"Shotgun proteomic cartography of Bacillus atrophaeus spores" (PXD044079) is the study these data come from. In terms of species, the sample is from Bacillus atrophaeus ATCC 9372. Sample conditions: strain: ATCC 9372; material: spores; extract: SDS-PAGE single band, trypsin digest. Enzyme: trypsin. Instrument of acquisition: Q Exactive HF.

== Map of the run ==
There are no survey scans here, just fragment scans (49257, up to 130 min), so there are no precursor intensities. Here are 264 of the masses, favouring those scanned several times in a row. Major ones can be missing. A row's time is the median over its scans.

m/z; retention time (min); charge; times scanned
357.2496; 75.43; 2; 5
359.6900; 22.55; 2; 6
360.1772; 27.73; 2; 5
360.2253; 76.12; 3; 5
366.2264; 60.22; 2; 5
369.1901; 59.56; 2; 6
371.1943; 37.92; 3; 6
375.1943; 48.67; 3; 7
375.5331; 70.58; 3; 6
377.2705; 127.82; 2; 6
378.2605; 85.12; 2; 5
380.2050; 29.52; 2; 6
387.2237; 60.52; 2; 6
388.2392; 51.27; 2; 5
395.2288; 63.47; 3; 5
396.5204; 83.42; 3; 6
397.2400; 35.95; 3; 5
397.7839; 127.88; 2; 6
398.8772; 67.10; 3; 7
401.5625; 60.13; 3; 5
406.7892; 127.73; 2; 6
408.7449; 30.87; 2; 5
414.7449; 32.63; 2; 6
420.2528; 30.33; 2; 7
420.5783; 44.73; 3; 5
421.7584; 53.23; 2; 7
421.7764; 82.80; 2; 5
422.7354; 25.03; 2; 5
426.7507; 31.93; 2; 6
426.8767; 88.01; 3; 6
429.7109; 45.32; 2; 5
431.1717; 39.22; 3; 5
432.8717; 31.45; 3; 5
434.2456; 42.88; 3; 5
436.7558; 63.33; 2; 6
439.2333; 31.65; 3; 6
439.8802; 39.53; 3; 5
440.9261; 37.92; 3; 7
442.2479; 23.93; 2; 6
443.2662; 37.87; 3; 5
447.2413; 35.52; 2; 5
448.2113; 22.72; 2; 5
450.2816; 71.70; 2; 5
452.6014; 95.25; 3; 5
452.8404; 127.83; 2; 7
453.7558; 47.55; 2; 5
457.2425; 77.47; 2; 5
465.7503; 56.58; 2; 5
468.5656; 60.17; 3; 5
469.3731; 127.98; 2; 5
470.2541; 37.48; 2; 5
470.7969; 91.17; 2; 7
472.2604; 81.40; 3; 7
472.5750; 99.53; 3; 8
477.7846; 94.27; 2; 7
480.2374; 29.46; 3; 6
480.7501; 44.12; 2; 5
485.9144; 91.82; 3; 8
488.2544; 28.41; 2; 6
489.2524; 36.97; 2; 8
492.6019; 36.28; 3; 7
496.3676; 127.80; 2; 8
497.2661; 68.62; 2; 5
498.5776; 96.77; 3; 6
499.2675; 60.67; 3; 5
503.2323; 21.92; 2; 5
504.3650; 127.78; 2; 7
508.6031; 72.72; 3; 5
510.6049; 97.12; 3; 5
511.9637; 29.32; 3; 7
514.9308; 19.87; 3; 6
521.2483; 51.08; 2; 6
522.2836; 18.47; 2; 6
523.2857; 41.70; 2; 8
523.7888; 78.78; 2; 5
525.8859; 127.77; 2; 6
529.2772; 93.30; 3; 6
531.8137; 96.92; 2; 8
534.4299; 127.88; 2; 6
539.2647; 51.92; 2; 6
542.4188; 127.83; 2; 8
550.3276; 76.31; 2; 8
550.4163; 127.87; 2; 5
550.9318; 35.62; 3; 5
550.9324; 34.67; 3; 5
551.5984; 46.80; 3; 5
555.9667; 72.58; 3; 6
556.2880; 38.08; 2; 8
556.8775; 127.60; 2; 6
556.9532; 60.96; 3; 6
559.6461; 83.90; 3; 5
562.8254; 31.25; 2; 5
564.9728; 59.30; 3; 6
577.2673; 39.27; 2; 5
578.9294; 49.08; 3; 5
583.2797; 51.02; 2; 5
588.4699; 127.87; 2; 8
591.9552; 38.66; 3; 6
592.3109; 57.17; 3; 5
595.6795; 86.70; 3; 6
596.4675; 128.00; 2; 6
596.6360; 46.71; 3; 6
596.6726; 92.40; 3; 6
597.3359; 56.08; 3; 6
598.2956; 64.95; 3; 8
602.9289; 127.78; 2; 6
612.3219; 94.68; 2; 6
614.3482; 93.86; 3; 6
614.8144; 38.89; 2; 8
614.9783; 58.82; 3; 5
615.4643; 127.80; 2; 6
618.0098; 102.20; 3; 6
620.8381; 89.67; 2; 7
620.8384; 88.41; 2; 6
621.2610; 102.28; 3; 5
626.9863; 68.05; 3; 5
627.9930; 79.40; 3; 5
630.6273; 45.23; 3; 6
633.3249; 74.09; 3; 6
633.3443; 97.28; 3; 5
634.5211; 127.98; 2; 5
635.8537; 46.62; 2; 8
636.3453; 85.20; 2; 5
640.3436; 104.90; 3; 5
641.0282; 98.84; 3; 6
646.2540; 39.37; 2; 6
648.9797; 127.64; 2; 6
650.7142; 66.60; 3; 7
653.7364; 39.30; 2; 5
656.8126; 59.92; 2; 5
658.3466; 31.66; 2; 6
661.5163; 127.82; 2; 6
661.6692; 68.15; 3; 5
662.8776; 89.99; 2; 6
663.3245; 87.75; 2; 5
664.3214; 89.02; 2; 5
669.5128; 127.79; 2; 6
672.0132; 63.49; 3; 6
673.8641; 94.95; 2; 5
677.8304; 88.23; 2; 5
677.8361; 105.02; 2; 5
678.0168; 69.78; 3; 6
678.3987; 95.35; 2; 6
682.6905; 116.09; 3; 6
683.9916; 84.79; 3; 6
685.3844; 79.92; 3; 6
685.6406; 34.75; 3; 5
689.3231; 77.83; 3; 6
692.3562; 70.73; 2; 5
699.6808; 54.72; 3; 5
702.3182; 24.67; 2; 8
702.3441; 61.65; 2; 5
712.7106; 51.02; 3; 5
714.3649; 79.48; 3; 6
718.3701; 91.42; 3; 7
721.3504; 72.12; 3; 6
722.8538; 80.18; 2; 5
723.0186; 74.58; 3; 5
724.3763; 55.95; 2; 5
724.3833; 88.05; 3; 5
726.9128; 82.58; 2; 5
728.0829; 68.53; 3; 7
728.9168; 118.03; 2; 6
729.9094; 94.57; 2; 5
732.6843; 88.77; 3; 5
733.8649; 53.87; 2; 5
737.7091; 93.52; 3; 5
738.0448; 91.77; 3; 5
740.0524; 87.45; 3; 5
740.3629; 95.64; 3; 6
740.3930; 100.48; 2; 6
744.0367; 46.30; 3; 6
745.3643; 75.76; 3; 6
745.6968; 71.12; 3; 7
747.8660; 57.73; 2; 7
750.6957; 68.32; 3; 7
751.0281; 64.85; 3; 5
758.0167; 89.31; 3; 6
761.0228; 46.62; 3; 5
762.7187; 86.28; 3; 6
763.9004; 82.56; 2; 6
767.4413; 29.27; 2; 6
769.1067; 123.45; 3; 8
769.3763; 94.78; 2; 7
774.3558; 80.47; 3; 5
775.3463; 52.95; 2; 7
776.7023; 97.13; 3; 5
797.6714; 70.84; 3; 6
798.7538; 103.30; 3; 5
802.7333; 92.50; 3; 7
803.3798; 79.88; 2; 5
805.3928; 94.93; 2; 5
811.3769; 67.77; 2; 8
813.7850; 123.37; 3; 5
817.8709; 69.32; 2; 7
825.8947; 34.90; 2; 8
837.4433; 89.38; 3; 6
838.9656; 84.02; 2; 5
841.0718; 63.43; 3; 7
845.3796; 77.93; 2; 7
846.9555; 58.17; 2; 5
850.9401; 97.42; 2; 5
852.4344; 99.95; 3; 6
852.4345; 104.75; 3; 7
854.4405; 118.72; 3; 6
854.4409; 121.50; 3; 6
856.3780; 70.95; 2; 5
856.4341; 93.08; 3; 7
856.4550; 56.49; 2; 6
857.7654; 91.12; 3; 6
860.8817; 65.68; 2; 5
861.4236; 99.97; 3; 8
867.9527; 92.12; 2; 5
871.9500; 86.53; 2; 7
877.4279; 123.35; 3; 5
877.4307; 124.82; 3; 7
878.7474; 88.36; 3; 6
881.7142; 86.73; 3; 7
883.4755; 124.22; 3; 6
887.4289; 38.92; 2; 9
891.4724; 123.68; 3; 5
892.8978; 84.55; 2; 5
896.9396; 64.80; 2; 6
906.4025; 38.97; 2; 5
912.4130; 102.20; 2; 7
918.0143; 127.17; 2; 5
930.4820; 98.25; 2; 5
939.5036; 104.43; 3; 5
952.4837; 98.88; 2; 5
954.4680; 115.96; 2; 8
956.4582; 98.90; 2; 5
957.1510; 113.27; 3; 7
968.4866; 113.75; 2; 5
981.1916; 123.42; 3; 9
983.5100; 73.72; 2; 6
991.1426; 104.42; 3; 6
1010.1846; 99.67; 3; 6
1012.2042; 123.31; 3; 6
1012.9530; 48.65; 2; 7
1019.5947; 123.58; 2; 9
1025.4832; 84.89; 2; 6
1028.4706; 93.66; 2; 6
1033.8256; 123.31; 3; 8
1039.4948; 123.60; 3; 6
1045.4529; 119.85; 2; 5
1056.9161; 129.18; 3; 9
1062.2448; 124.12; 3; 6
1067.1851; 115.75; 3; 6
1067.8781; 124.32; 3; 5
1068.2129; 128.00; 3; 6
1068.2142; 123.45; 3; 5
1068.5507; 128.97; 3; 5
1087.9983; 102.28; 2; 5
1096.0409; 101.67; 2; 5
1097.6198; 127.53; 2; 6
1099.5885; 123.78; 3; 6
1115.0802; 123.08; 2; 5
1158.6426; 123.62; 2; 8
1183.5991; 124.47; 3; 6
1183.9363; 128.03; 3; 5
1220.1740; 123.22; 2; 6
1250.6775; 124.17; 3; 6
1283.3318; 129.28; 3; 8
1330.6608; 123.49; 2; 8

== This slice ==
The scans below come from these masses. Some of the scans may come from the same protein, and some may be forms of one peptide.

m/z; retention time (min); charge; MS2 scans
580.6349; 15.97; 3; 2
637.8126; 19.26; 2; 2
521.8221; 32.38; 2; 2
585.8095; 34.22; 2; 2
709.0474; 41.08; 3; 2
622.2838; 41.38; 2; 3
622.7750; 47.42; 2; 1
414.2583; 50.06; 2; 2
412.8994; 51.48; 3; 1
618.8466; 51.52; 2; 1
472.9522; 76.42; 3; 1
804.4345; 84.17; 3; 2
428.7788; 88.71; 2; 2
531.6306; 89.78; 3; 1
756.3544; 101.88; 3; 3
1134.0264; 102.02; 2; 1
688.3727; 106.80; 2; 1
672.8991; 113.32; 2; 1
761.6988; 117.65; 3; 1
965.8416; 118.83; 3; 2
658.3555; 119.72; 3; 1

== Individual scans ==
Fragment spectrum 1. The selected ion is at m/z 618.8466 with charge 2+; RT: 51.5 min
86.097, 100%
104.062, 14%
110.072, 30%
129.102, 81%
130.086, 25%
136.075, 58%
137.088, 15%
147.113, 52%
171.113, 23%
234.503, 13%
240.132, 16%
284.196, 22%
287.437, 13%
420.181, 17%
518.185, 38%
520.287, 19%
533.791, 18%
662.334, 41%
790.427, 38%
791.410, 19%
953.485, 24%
Candidate sequences:
1. LGLYKGDTLEK	99%
Protein: PNPLA domain-containing protein (BATR1942_10570, A0ABM5LYP4)
Fragment annotation: L/I immonium = 86.097 | y1-H2O = 129.102 | y1-NH3 = 130.086 | Y immonium = 136.075 | y1 = 147.113 | b2 = 171.113 | b3 = 284.196 | y9++ = 533.791 | y6 = 662.334 | y7 = 790.427 | y8 = 953.485

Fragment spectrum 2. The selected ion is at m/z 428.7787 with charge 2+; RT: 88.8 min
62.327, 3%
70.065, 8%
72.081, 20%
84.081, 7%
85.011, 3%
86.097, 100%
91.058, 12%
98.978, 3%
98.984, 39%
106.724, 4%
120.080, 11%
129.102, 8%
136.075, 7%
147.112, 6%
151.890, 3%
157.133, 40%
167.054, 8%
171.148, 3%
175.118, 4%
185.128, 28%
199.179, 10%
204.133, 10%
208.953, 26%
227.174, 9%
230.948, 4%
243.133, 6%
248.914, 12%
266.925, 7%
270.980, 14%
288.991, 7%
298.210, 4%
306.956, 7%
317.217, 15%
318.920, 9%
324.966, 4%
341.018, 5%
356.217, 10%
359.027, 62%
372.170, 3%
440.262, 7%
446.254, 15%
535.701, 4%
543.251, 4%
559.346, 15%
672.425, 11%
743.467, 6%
Candidate sequences:
1. LALIELGK	99%
Protein: PNPLA domain-containing protein (BATR1942_10570, A0ABM5LYP4)
Fragment annotation: K-NH3 immonium = 84.081 | L/I immonium = 86.097 | y1-H2O = 129.102 | y1 = 147.112 | a2 = 157.133 | b2 = 185.128 | internal-LI-CO = 199.179 | y2 = 204.133 | internal-LI = 227.174 | internal-IE = 243.133 | b3 = 298.210 | y3 = 317.217 | internal-LIE = 356.217 | y4 = 446.254 | y5 = 559.346 | y6 = 672.425 | y7 = 743.467

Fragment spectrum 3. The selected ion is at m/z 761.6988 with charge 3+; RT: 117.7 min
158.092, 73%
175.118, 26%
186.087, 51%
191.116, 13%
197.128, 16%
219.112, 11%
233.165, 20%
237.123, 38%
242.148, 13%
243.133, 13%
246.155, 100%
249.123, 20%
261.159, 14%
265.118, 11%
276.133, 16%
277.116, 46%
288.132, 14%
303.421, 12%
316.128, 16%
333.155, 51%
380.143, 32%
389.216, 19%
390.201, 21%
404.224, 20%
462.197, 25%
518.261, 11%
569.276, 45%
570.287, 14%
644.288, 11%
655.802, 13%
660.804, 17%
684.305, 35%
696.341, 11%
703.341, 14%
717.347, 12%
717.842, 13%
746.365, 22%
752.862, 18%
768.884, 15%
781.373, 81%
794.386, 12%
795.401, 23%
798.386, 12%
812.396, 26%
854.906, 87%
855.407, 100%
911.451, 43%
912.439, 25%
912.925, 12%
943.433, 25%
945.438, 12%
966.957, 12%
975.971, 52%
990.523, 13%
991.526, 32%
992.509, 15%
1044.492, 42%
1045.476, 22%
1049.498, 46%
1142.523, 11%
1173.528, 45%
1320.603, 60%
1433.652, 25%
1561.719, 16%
Candidate sequences:
1. NAFELFGALFETMKDAHDAR	99%
Protein: PNPLA domain-containing protein (BATR1942_10570, A0ABM5LYP4)
Fragment annotation: a2 = 158.092 | y1 = 175.118 | b2 = 186.087 | internal-AF-CO = 191.116 | internal-AF = 219.112 | internal-LF-CO = 233.165 | internal-GAL = 242.148 | internal-EL = 243.133 | y2 = 246.155 | internal-FE-CO = 249.123 | internal-LF = 261.159 | y5-H2O++ = 276.133 | internal-FE = 277.116 | b3-NH3 = 316.128 | b3 = 333.155 | internal-LFGA = 389.216 | internal-FEL = 390.201 | b4 = 462.197 | y5 = 569.276 | y11++ = 660.804 | y6 = 684.305 | y12++ = 717.347 | y13++ = 752.862 | y14++ = 781.373 | y7-H2O = 794.386 | y7 = 812.396 | y15++ = 854.906 | y15++ M+1 = 855.407 | y16++ = 911.451 | y8 = 943.433 | y17-H2O++ = 966.957 | y17++ = 975.971 | y9 = 1044.492 | y18++ = 1049.498 | y10 = 1173.528 | y11 = 1320.603 | y14 = 1561.719

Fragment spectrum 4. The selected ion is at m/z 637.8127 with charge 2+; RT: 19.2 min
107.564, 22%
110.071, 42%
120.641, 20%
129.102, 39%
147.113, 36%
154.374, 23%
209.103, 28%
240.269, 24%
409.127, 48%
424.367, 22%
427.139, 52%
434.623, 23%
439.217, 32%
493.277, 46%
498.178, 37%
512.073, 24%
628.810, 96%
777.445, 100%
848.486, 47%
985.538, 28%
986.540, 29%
Candidate sequences:
1. EC(+57.02)HAPIKYEK	99%
Protein: Non-homologous end joining protein Ku (ku, A0ABN3Z7J4)
Fragment annotation: H immonium = 110.071 | y1-H2O = 129.102 | y1 = 147.113 | internal-HA = 209.103 | b3-H2O = 409.127 | b3 = 427.139 | y3 = 439.217 | y8++ = 493.277 | b4 = 498.178 | precursor-H2O++ = 628.810 | y6 = 777.445 | y7 = 848.486 | y8 = 985.538 | y8 M+1 = 986.540

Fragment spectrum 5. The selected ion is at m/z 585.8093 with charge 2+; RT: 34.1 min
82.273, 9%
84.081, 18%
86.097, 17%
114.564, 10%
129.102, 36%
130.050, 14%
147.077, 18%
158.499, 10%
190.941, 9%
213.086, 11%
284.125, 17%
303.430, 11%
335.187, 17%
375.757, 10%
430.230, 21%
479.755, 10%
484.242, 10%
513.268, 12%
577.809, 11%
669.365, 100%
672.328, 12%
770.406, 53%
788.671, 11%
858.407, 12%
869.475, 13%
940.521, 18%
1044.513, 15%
Candidate sequences:
1. ETAVTPGTAAPR	90%
Protein: Non-homologous end joining protein Ku (ku, A0ABN3Z7J4)
Fragment annotation: b2-H2O = 213.086 | b3-H2O = 284.125 | y7++ = 335.187 | b5-H2O = 484.242 | y7 = 669.365 | y8 = 770.406 | y9 = 869.475 | y10 = 940.521

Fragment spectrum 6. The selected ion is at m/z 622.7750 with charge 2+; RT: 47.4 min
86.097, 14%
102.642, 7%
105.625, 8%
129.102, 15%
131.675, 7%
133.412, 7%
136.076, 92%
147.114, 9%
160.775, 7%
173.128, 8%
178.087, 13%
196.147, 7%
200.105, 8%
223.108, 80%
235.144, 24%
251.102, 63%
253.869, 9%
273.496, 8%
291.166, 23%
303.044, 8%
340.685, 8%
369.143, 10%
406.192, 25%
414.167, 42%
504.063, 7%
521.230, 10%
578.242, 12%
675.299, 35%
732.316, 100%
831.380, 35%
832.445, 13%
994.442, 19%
Candidate sequences:
1. SYYVGPGDN(+0.98)GSK	99%
Protein: Non-homologous end joining protein Ku (ku, A0ABN3Z7J4)
Fragment annotation: y1-H2O = 129.102 | Y immonium = 136.076 | y1 = 147.114 | a2 = 223.108 | b2 = 251.102 | y3 = 291.166 | y4 = 406.192 | b3 = 414.167 | y5 = 521.230 | y6 = 578.242 | y7 = 675.299 | y8 = 732.316 | y9 = 831.380 | y10 = 994.442

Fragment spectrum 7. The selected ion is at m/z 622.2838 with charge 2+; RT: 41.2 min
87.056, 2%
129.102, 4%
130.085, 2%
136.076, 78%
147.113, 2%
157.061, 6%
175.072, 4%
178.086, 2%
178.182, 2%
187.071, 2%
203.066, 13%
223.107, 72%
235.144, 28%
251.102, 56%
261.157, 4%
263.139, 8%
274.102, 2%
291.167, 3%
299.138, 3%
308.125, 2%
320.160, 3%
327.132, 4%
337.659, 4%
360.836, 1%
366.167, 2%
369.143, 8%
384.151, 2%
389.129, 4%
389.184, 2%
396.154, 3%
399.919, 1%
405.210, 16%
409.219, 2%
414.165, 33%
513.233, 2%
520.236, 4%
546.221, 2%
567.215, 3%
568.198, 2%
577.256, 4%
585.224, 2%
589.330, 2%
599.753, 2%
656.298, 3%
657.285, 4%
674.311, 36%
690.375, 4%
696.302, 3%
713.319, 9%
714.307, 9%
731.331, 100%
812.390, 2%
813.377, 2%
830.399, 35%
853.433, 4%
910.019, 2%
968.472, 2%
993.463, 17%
Against scan 6, this peptide measures about 0.98 Da lighter. Shared peaks include that scan's b2, b3, y1 and y3. Moved by the same mass: that scan's y4 to 405.210, y5 to 520.236, y6 to 577.256, y7 to 674.311, y8 to 731.331.
Candidate sequences:
1. SYYVGPGDNGSK	99%
Protein: Non-homologous end joining protein Ku (ku, A0ABN3Z7J4)
Fragment annotation: N immonium = 87.056 | y1-H2O = 129.102 | y1-NH3 = 130.085 | Y immonium = 136.076 | y1 = 147.113 | a2 = 223.107 | internal-YV-CO = 235.144 | b2 = 251.102 | internal-YV = 263.139 | y3 = 291.167 | internal-YY-CO = 299.138 | internal-YVG = 320.160 | internal-YY = 327.132 | y7++ = 337.659 | y8++ = 366.167 | internal-PGDN = 384.151 | b3-H2O = 396.154 | y4 = 405.210 | b3 = 414.165 | b4 = 513.233 | y5 = 520.236 | y6 = 577.256 | y7-H2O = 656.298 | y7-NH3 = 657.285 | y7 = 674.311 | y8-H2O = 713.319 | y8-NH3 = 714.307 | y8 = 731.331 | y9-H2O = 812.390 | y9-NH3 = 813.377 | y9 = 830.399 | y10 = 993.463
Likely also present: SDADYTTNLNK (2+, m/z 621.29): b2 = 203.066 | y2 = 261.157 | b3 = 274.102 | b4 = 389.129 | y5 = 589.330 | y6 = 690.375 | y8 = 968.472

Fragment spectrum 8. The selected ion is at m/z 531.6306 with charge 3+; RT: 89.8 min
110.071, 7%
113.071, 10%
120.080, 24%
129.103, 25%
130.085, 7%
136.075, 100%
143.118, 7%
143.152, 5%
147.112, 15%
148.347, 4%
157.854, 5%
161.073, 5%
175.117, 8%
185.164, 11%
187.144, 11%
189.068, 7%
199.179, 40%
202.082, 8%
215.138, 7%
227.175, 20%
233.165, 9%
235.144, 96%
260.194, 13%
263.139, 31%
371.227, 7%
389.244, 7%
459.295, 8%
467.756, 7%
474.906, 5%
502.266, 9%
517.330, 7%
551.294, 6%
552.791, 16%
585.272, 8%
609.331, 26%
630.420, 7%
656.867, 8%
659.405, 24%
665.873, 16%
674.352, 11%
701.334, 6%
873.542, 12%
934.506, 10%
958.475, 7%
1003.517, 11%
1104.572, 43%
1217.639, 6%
Candidate sequences:
1. YVILTDEELKELK	99%
Protein: Non-homologous end joining protein Ku (ku, A0ABN3Z7J4)
Fragment annotation: y1-H2O = 129.103 | y1-NH3 = 130.085 | Y immonium = 136.075 | y1 = 147.112 | internal-LT-CO = 187.144 | internal-IL-CO = 199.179 | internal-LT = 215.138 | internal-IL = 227.175 | a2 = 235.144 | y2 = 260.194 | b2 = 263.139 | y3-H2O = 371.227 | y3 = 389.244 | y8++ = 502.266 | y4 = 517.330 | y9++ = 552.791 | y10++ = 609.331 | y5 = 630.420 | y11-H2O++ = 656.867 | y11++ = 665.873 | y8 = 1003.517 | y9 = 1104.572 | y10 = 1217.639

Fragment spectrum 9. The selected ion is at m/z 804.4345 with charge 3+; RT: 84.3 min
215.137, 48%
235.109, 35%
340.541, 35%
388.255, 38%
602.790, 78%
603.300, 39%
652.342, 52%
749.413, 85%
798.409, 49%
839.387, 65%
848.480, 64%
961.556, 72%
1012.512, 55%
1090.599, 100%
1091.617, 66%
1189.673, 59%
Candidate sequences:
1. ELKQEHEEKAVEIVDFVQLK	90%
Protein: Non-homologous end joining protein Ku (ku, A0ABN3Z7J4)
Fragment annotation: a2 = 215.137 | y3 = 388.255 | y6 = 749.413 | y7 = 848.480 | y8 = 961.556 | b17++ = 1012.512 | y9 = 1090.599 | y10 = 1189.673

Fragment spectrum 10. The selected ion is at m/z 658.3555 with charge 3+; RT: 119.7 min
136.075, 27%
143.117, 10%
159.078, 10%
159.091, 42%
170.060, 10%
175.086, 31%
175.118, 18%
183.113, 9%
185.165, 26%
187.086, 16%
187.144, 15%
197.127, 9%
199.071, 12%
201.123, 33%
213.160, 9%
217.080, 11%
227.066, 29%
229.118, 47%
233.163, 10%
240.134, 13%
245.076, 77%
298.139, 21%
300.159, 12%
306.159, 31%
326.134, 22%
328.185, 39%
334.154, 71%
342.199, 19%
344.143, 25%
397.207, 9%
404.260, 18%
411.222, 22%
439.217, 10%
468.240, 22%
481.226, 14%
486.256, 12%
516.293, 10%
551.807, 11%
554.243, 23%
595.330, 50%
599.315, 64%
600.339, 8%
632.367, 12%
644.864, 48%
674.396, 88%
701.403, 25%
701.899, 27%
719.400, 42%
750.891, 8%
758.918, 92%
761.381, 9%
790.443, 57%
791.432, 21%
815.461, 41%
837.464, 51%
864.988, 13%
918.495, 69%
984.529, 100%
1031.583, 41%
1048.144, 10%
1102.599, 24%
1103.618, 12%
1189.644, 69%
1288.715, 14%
Candidate sequences:
1. EDVIDLVSALQASIDRTK	99%
Protein: Non-homologous end joining protein Ku (ku, A0ABN3Z7J4)
Fragment annotation: internal-SI-H2O = 183.113 | internal-VI-CO = 185.165 | internal-SI = 201.123 | internal-VI = 213.160 | a2 = 217.080 | b2-H2O = 227.066 | internal-ID = 229.118 | b2 = 245.076 | b3-H2O = 326.134 | internal-DVI = 328.185 | internal-IDL = 342.199 | b3 = 344.143 | y3 = 404.260 | b4-H2O = 439.217 | y9++ = 516.293 | y10++ = 551.807 | b5-H2O = 554.243 | y11++ = 595.330 | y5 = 632.367 | y12++ = 644.864 | y13++ = 701.403 | y13++ M+1 = 701.899 | y6 = 719.400 | y14++ = 758.918 | y7 = 790.443 | y15++ = 815.461 | y16++ = 864.988 | y8 = 918.495 | y9 = 1031.583 | y10 = 1102.599 | y11 = 1189.644 | y12 = 1288.715

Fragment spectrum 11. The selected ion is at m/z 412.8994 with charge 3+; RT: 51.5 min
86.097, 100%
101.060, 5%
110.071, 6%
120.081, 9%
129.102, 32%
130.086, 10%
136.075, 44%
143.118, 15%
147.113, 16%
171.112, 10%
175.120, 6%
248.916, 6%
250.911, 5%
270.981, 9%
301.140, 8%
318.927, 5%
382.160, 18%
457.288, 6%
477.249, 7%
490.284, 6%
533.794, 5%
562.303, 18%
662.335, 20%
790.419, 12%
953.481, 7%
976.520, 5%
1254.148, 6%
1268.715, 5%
Same neutral mass as scan 1, at another charge and at about the same time. Recurring here: scan 1's b2, y1, y6, y7, y8 and y9++.
Candidate sequences:
1. LGLYKGDTLEK	99%
Protein: PNPLA domain-containing protein (BATR1942_10570, A0ABM5LYP4)
Fragment annotation: L/I immonium = 86.097 | y1-H2O = 129.102 | y1-NH3 = 130.086 | Y immonium = 136.075 | a2 = 143.118 | y1 = 147.113 | b2 = 171.112 | y8++ = 477.249 | y4 = 490.284 | y9++ = 533.794 | y10++ = 562.303 | y6 = 662.335 | y7 = 790.419 | y8 = 953.481

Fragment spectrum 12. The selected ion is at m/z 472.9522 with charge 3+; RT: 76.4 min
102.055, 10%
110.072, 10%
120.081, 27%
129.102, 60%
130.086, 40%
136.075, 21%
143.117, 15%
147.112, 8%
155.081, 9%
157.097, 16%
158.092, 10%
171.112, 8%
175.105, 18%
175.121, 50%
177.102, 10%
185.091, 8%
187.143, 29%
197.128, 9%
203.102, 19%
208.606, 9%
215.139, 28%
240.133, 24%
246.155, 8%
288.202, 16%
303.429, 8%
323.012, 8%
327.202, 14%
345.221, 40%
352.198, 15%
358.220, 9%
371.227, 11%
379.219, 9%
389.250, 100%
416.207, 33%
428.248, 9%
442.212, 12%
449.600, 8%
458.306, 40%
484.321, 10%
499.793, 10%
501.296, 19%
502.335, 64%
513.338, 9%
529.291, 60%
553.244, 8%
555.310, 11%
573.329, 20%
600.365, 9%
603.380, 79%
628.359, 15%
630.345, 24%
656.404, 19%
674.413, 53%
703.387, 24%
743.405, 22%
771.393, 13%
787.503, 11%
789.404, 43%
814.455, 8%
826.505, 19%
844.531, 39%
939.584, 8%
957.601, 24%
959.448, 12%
Candidate sequences:
1. TTEKIGIATITIR	99%
Protein: Non-homologous end joining protein Ku (ku, A0ABN3Z7J4)
Fragment annotation: E immonium = 102.055 | internal-IG-CO = 143.117 | y1-NH3 = 158.092 | internal-IG = 171.112 | a2 = 175.105 | y1 = 175.121 | b2-H2O = 185.091 | internal-TI-CO = 187.143 | internal-TI-H2O = 197.128 | b2 = 203.102 | internal-TI = 215.139 | y2 = 288.202 | internal-EKI = 371.227 | y3 = 389.250 | internal-EKIG = 428.248 | y4-H2O = 484.321 | y4 = 502.335 | b5-H2O = 555.310 | b5 = 573.329 | y5 = 603.380 | b6 = 630.345 | y6-H2O = 656.404 | y6 = 674.413 | y7 = 787.503 | b8 = 814.455 | y8-H2O = 826.505 | y8 = 844.531 | y9-H2O = 939.584 | y9 = 957.601

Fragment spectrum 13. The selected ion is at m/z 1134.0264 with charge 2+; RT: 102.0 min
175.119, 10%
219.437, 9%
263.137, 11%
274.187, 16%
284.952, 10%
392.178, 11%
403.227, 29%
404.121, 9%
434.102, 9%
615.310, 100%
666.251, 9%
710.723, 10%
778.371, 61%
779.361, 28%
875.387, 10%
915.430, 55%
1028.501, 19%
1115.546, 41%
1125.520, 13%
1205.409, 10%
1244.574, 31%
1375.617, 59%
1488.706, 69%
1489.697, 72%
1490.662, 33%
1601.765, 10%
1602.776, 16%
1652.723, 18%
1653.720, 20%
Candidate sequences:
1. VYENC(+57.02)ILMESIHYPDEVR	99%
Protein: Non-homologous end joining protein Ku (ku, A0ABN3Z7J4)
Fragment annotation: y1 = 175.119 | b2 = 263.137 | y2 = 274.187 | b3 = 392.178 | y3 = 403.227 | internal-ENC(+57.02) = 404.121 | y5 = 615.310 | b5 = 666.251 | y6 = 778.371 | b14++ = 875.387 | y7 = 915.430 | y8 = 1028.501 | y9 = 1115.546 | precursor-NH3++ = 1125.520 | y10 = 1244.574 | y11 = 1375.617 | y12 = 1488.706 | b12 = 1489.697 | y13 = 1601.765 | y13 M+1 = 1602.776 | b13 = 1652.723 | b13 M+1 = 1653.720

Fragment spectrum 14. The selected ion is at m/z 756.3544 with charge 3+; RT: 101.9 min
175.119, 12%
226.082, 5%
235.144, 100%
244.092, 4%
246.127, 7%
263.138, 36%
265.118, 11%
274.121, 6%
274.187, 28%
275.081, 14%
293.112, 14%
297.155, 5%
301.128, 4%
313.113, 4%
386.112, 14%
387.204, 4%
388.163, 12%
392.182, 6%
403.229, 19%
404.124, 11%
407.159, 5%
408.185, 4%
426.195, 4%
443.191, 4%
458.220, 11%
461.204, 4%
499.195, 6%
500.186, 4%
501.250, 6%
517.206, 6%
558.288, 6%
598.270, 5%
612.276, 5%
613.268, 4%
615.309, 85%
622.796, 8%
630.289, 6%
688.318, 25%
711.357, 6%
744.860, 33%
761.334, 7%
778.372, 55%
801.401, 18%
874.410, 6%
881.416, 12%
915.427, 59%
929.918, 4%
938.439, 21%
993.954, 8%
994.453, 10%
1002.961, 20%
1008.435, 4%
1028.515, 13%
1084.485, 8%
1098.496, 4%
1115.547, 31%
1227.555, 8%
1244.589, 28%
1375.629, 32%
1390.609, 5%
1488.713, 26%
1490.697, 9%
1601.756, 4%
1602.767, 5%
Same neutral mass as scan 13, at another charge and at about the same time. The peaks in common include that scan's y5, y6, y7, y8, y9, y10, y11 and y12.
Candidate sequences:
1. VYENC(+57.02)ILMESIHYPDEVR	99%
Protein: Non-homologous end joining protein Ku (ku, A0ABN3Z7J4)
Fragment annotation: y1 = 175.119 | internal-EN-H2O = 226.082 | a2 = 235.144 | internal-EN = 244.092 | internal-C(+57.02)I-CO = 246.127 | b2 = 263.138 | internal-YE-CO = 265.118 | internal-C(+57.02)I = 274.121 | y2 = 274.187 | internal-NC(+57.02) = 275.081 | internal-YE = 293.112 | internal-HY = 301.128 | internal-ENC(+57.02)-H2O = 386.112 | internal-C(+57.02)IL = 387.204 | internal-NC(+57.02)I = 388.163 | b3 = 392.182 | y3 = 403.229 | internal-ENC(+57.02) = 404.124 | internal-YEN = 407.159 | y7++ = 458.220 | internal-LMES = 461.204 | internal-NC(+57.02)IL = 501.250 | internal-ENC(+57.02)I = 517.206 | y5 = 615.309 | y10++ = 622.796 | y11++ = 688.318 | y12++ = 744.860 | b6-H2O = 761.334 | y6 = 778.372 | y13++ = 801.401 | b7-H2O = 874.410 | y14++ = 881.416 | y7 = 915.427 | y15-NH3++ = 929.918 | y15++ = 938.439 | y16-H2O++ = 993.954 | y16-NH3++ = 994.453 | y16++ = 1002.961 | y8 = 1028.515 | y17++ = 1084.485 | y9 = 1115.547 | y10-NH3 = 1227.555 | y10 = 1244.589 | y11 = 1375.629 | y12 = 1488.713

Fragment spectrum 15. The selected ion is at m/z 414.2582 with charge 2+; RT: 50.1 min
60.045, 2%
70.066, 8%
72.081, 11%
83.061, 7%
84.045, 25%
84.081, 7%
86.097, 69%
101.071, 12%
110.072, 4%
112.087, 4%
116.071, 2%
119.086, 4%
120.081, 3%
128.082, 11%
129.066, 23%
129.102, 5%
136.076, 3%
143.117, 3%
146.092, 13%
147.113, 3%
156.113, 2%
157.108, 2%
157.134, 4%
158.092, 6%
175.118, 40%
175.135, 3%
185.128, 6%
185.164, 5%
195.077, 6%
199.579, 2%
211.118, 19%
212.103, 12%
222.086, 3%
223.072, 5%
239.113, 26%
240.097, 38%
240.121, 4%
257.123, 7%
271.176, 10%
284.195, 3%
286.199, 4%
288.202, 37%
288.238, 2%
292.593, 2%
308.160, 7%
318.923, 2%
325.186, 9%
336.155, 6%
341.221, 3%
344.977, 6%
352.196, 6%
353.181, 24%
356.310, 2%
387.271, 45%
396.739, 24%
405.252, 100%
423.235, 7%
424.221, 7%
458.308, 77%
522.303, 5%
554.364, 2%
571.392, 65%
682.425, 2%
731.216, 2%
Candidate sequences:
1. QQLAVLR	99%
Protein: Non-homologous end joining protein Ku (ku, A0ABN3Z7J4)
Fragment annotation: V immonium = 72.081 | Q-NH3 immonium = 84.045 | L/I immonium = 86.097 | a1 = 101.071 | R-NH3 immonium = 112.087 | y1-H2O = 157.108 | internal-LA-CO = 157.134 | y1-NH3 = 158.092 | y1 = 175.118 | internal-LA = 185.128 | b2-H2O = 239.113 | b2-NH3 = 240.097 | b2 = 257.123 | y2-NH3 = 271.176 | internal-LAV = 284.195 | y5++ = 286.199 | y2 = 288.202 | b3-H2O = 352.196 | b3-NH3 = 353.181 | y3 = 387.271 | precursor-H2O++ = 405.252 | b4-H2O = 423.235 | b4-NH3 = 424.221 | y4 = 458.308 | b5-H2O = 522.303 | y5-NH3 = 554.364 | y5 = 571.392 | y6-NH3 = 682.425

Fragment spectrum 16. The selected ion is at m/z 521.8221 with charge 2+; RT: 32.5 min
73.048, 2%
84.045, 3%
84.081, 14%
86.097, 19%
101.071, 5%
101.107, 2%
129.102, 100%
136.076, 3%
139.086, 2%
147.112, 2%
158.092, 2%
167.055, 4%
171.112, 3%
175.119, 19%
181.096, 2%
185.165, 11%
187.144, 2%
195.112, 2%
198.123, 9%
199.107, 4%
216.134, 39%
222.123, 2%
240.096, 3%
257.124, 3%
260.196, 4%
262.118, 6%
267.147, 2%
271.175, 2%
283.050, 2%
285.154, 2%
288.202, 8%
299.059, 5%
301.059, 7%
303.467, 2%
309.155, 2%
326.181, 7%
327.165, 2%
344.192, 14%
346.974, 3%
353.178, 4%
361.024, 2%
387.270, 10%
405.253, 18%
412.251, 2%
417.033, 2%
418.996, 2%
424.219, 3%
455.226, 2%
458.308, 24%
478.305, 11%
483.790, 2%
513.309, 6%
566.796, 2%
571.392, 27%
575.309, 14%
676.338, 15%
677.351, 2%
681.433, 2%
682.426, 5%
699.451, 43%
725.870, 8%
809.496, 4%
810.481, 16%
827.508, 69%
Compared with scan 15, this peptide measures about 215.13 Da heavier. The peaks in common include that scan's y1, y2, y3, y4 and y5.
Candidate sequences:
1. SKQQLAVLR	99%
Protein: Non-homologous end joining protein Ku (ku, A0ABN3Z7J4)
Fragment annotation: Q-NH3 immonium = 84.045 | K-NH3 immonium = 84.081 | L/I immonium = 86.097 | Q immonium = 101.071 | K immonium = 101.107 | y1-NH3 = 158.092 | internal-AV = 171.112 | y1 = 175.119 | b2-H2O = 198.123 | b2-NH3 = 199.107 | b2 = 216.134 | internal-QQ = 257.124 | y2-NH3 = 271.175 | y2 = 288.202 | b3-H2O = 326.181 | b3-NH3 = 327.165 | b3 = 344.192 | y3 = 387.270 | b4-NH3 = 455.226 | y4 = 458.308 | y8++ = 478.305 | precursor-NH3++ = 513.309 | y5 = 571.392 | y6-NH3 = 682.426 | y6 = 699.451 | y7-NH3 = 810.481 | y7 = 827.508

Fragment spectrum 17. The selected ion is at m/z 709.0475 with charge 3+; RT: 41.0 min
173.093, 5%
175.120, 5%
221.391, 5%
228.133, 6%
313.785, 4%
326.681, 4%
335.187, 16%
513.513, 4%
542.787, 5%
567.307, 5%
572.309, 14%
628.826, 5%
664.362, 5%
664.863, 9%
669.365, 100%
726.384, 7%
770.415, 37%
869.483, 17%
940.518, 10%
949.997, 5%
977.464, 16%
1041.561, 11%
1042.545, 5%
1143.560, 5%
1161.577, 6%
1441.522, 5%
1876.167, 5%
Relative to scan 5, this peptide measures about 954.52 Da heavier. Shared peaks include scan 5's y7, y7++, y8, y9 and y10.
Candidate sequences:
1. INDKLENKETAVTPGTAAPR	90%
Protein: Non-homologous end joining protein Ku (ku, A0ABN3Z7J4)
Fragment annotation: internal-TA = 173.093 | y1 = 175.120 | b2 = 228.133 | y7++ = 335.187 | b9++ = 542.787 | b5-NH3 = 567.307 | y6 = 572.309 | b11++ = 628.826 | y7 = 669.365 | y8 = 770.415 | y9 = 869.483 | y10 = 940.518 | y11 = 1041.561

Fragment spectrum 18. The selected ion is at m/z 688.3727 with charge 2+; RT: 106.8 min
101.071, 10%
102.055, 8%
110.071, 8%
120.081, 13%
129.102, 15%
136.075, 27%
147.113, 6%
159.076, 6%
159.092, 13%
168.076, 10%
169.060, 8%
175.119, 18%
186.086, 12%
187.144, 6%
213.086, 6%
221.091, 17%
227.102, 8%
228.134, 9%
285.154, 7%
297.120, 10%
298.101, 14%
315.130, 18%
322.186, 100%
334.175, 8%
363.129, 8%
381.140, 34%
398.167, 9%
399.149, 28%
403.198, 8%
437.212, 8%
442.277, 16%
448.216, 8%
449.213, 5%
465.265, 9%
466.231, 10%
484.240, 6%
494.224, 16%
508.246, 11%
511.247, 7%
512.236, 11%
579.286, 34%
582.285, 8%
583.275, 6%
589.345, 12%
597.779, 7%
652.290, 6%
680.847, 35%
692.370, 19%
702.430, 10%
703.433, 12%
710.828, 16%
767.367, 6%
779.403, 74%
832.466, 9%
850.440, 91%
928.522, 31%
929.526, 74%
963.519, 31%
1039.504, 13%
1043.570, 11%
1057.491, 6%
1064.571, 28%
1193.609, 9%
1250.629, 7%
Candidate sequences:
1. YGLNPELFPVAR	90%
Protein: PNPLA domain-containing protein (BATR1942_10570, A0ABM5LYP4)
Fragment annotation: E immonium = 102.055 | F immonium = 120.081 | Y immonium = 136.075 | y1 = 175.119 | b2 = 221.091 | b3 = 334.175 | y4 = 442.277 | b4 = 448.216 | y5 = 589.345 | y6 = 702.430 | y8 = 928.522

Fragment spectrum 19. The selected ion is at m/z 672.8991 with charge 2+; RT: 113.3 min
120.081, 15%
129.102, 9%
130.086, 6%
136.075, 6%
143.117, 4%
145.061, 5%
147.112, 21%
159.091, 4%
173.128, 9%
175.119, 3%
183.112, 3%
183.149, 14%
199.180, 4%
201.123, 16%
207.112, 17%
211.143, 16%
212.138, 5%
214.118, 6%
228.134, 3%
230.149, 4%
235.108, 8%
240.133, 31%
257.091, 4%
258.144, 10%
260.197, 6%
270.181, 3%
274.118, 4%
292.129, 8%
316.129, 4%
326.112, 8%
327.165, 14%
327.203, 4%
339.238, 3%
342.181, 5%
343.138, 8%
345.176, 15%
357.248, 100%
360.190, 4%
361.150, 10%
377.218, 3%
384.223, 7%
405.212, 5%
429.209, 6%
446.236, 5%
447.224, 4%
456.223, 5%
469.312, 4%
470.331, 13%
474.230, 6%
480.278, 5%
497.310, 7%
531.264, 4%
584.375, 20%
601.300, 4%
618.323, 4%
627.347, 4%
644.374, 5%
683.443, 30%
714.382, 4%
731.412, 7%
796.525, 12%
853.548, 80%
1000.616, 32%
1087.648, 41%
Candidate sequences:
1. GSISFGLVNIPIK	99%
Protein: Non-homologous end joining protein Ku (ku, A0ABN3Z7J4)
Fragment annotation: F immonium = 120.081 | y1-H2O = 129.102 | y1-NH3 = 130.086 | b2 = 145.061 | y1 = 147.112 | internal-SI-CO = 173.128 | internal-SI-H2O = 183.112 | internal-IP-CO = 183.149 | internal-SI = 201.123 | internal-SF-CO = 207.112 | internal-IP = 211.143 | internal-VN = 214.118 | internal-NI = 228.134 | a3 = 230.149 | internal-SF = 235.108 | b3-H2O = 240.133 | b3 = 258.144 | y2 = 260.197 | internal-GLV = 270.181 | internal-SFG-H2O = 274.118 | internal-SFG = 292.129 | b4-H2O = 327.165 | internal-LVN = 327.203 | y3-H2O = 339.238 | b4 = 345.176 | y3 = 357.248 | internal-GLVN = 384.223 | internal-ISFG = 405.212 | y4 = 470.331 | b5-H2O = 474.230 | y5 = 584.375 | y6 = 683.443 | y7 = 796.525 | y8 = 853.548 | y9 = 1000.616 | y10 = 1087.648

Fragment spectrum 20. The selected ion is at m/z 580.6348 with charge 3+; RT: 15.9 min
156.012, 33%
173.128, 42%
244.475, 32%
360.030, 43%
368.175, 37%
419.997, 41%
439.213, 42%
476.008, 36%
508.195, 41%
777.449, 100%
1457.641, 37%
Candidate sequences:
1. SLHKEC(+57.02)HAPIKYEK	60%
Protein: Non-homologous end joining protein Ku (ku, A0ABN3Z7J4), if the peptide is right
Fragment annotation: a2 = 173.128 | y3 = 439.213 | y6 = 777.449

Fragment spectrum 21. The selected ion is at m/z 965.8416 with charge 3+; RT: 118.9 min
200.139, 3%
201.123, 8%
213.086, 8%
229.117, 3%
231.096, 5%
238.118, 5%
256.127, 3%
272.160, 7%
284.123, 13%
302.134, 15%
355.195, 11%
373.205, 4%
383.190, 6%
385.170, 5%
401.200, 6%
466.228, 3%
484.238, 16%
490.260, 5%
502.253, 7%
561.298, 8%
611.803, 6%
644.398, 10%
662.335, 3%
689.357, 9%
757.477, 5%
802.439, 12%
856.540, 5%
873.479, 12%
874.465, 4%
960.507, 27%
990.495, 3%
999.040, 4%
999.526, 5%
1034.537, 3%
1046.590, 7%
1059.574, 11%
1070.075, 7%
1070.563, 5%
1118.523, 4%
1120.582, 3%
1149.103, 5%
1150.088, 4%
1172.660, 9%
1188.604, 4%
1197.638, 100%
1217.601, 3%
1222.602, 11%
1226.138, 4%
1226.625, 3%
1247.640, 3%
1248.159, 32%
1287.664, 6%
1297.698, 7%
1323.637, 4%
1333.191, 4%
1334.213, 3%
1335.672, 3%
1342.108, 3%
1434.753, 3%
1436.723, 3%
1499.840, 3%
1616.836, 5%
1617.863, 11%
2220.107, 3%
Candidate sequences:
1. ETAVTPGTAAPREDVIDLVSALQASIDR	99%
Protein: Non-homologous end joining protein Ku (ku, A0ABN3Z7J4)
Fragment annotation: internal-VT = 201.123 | b2-H2O = 213.086 | internal-ID = 229.117 | b2 = 231.096 | internal-TPG-H2O = 238.118 | internal-TPG = 256.127 | internal-TAV = 272.160 | b3-H2O = 284.123 | b3 = 302.134 | internal-VTPG = 355.195 | a4 = 373.205 | b4-H2O = 383.190 | b4 = 401.200 | b5-H2O = 484.238 | y4 = 490.260 | b5 = 502.253 | y5 = 561.298 | y6 = 689.357 | y7 = 802.439 | y8 = 873.479 | y9 = 960.507 | y18++ = 999.040 | y19++ = 1034.537 | y10 = 1059.574 | y20++ = 1070.075 | y21++ = 1120.582 | y22++ = 1149.103 | y11 = 1172.660 | y23++ = 1197.638 | y24++ = 1248.159 | y25++ = 1297.698 | y26++ = 1333.191 | y14 = 1499.840

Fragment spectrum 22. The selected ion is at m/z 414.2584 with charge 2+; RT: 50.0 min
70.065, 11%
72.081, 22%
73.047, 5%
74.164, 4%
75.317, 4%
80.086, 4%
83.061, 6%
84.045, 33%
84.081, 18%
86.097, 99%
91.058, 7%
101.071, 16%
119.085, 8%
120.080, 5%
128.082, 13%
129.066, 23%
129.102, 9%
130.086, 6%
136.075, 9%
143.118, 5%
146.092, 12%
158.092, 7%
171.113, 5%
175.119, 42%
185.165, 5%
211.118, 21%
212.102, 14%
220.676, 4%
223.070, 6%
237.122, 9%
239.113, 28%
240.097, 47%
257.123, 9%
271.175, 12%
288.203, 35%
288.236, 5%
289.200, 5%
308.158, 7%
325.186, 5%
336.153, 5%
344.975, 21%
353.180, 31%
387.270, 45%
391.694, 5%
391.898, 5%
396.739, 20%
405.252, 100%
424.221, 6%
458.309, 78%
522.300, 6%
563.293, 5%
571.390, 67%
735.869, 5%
The same precursor as scan 15 and at about the same time. Recurring here: that scan's b2, y1, y2, y3, y4 and y5.
Candidate sequences:
1. QQLAVLR	99%
Protein: Non-homologous end joining protein Ku (ku, A0ABN3Z7J4)
Fragment annotation: V immonium = 72.081 | Q-NH3 immonium = 84.045 | L/I immonium = 86.097 | a1 = 101.071 | internal-AV-CO = 143.118 | y1-NH3 = 158.092 | internal-AV = 171.113 | y1 = 175.119 | b2-H2O = 239.113 | b2-NH3 = 240.097 | b2 = 257.123 | y2-NH3 = 271.175 | y2 = 288.203 | b3-NH3 = 353.180 | y3 = 387.270 | precursor-H2O++ = 405.252 | b4-NH3 = 424.221 | y4 = 458.309 | b5-H2O = 522.300 | y5 = 571.390

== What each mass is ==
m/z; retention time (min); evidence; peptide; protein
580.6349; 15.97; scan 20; SLHKEC(+57.02)HAPIKYEK (uncertain); Non-homologous end joining protein Ku (A0ABN3Z7J4), if the peptide is right
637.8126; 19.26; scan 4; EC(+57.02)HAPIKYEK; Non-homologous end joining protein Ku (A0ABN3Z7J4)
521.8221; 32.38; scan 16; SKQQLAVLR; Non-homologous end joining protein Ku (A0ABN3Z7J4)
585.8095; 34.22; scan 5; ETAVTPGTAAPR; Non-homologous end joining protein Ku (A0ABN3Z7J4)
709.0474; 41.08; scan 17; INDKLENKETAVTPGTAAPR; Non-homologous end joining protein Ku (A0ABN3Z7J4)
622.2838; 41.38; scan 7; SYYVGPGDNGSK; Non-homologous end joining protein Ku (A0ABN3Z7J4)
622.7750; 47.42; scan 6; SYYVGPGDN(+0.98)GSK; Non-homologous end joining protein Ku (A0ABN3Z7J4)
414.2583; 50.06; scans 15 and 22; QQLAVLR; Non-homologous end joining protein Ku (A0ABN3Z7J4)
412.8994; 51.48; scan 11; LGLYKGDTLEK; PNPLA domain-containing protein (A0ABM5LYP4)
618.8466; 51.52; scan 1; LGLYKGDTLEK; PNPLA domain-containing protein (A0ABM5LYP4)
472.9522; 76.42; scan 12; TTEKIGIATITIR; Non-homologous end joining protein Ku (A0ABN3Z7J4)
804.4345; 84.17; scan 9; ELKQEHEEKAVEIVDFVQLK; Non-homologous end joining protein Ku (A0ABN3Z7J4)
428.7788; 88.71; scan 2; LALIELGK; PNPLA domain-containing protein (A0ABM5LYP4)
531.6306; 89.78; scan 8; YVILTDEELKELK; Non-homologous end joining protein Ku (A0ABN3Z7J4)
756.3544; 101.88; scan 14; VYENC(+57.02)ILMESIHYPDEVR; Non-homologous end joining protein Ku (A0ABN3Z7J4)
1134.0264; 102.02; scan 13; VYENC(+57.02)ILMESIHYPDEVR; Non-homologous end joining protein Ku (A0ABN3Z7J4)
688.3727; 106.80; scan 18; YGLNPELFPVAR; PNPLA domain-containing protein (A0ABM5LYP4)
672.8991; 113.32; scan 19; GSISFGLVNIPIK; Non-homologous end joining protein Ku (A0ABN3Z7J4)
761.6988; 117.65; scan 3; NAFELFGALFETMKDAHDAR; PNPLA domain-containing protein (A0ABM5LYP4)
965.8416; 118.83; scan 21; ETAVTPGTAAPREDVIDLVSALQASIDR; Non-homologous end joining protein Ku (A0ABN3Z7J4)
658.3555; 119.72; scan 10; EDVIDLVSALQASIDRTK; Non-homologous end joining protein Ku (A0ABN3Z7J4)

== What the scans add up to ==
- Scans 1, 2, 3, 11 and 18: 4 peptides of PNPLA domain-containing protein (BATR1942_10570, A0ABM5LYP4). These scans cover residues 90-100, 144-155, 222-241 and 272-279 of its 291 residues.
- Scans 4, 5, 6, 7, 8, 9, 10, 12, 13, 14, 15, 16, 17, 19, 21 and 22: 13 peptides of Non-homologous end joining protein Ku (ku, A0ABN3Z7J4). These scans cover residues 7-19, 37-46, 71-100, 110-121, 132-171 and 221-258 of its 294 residues. Scan 20 may belong here too.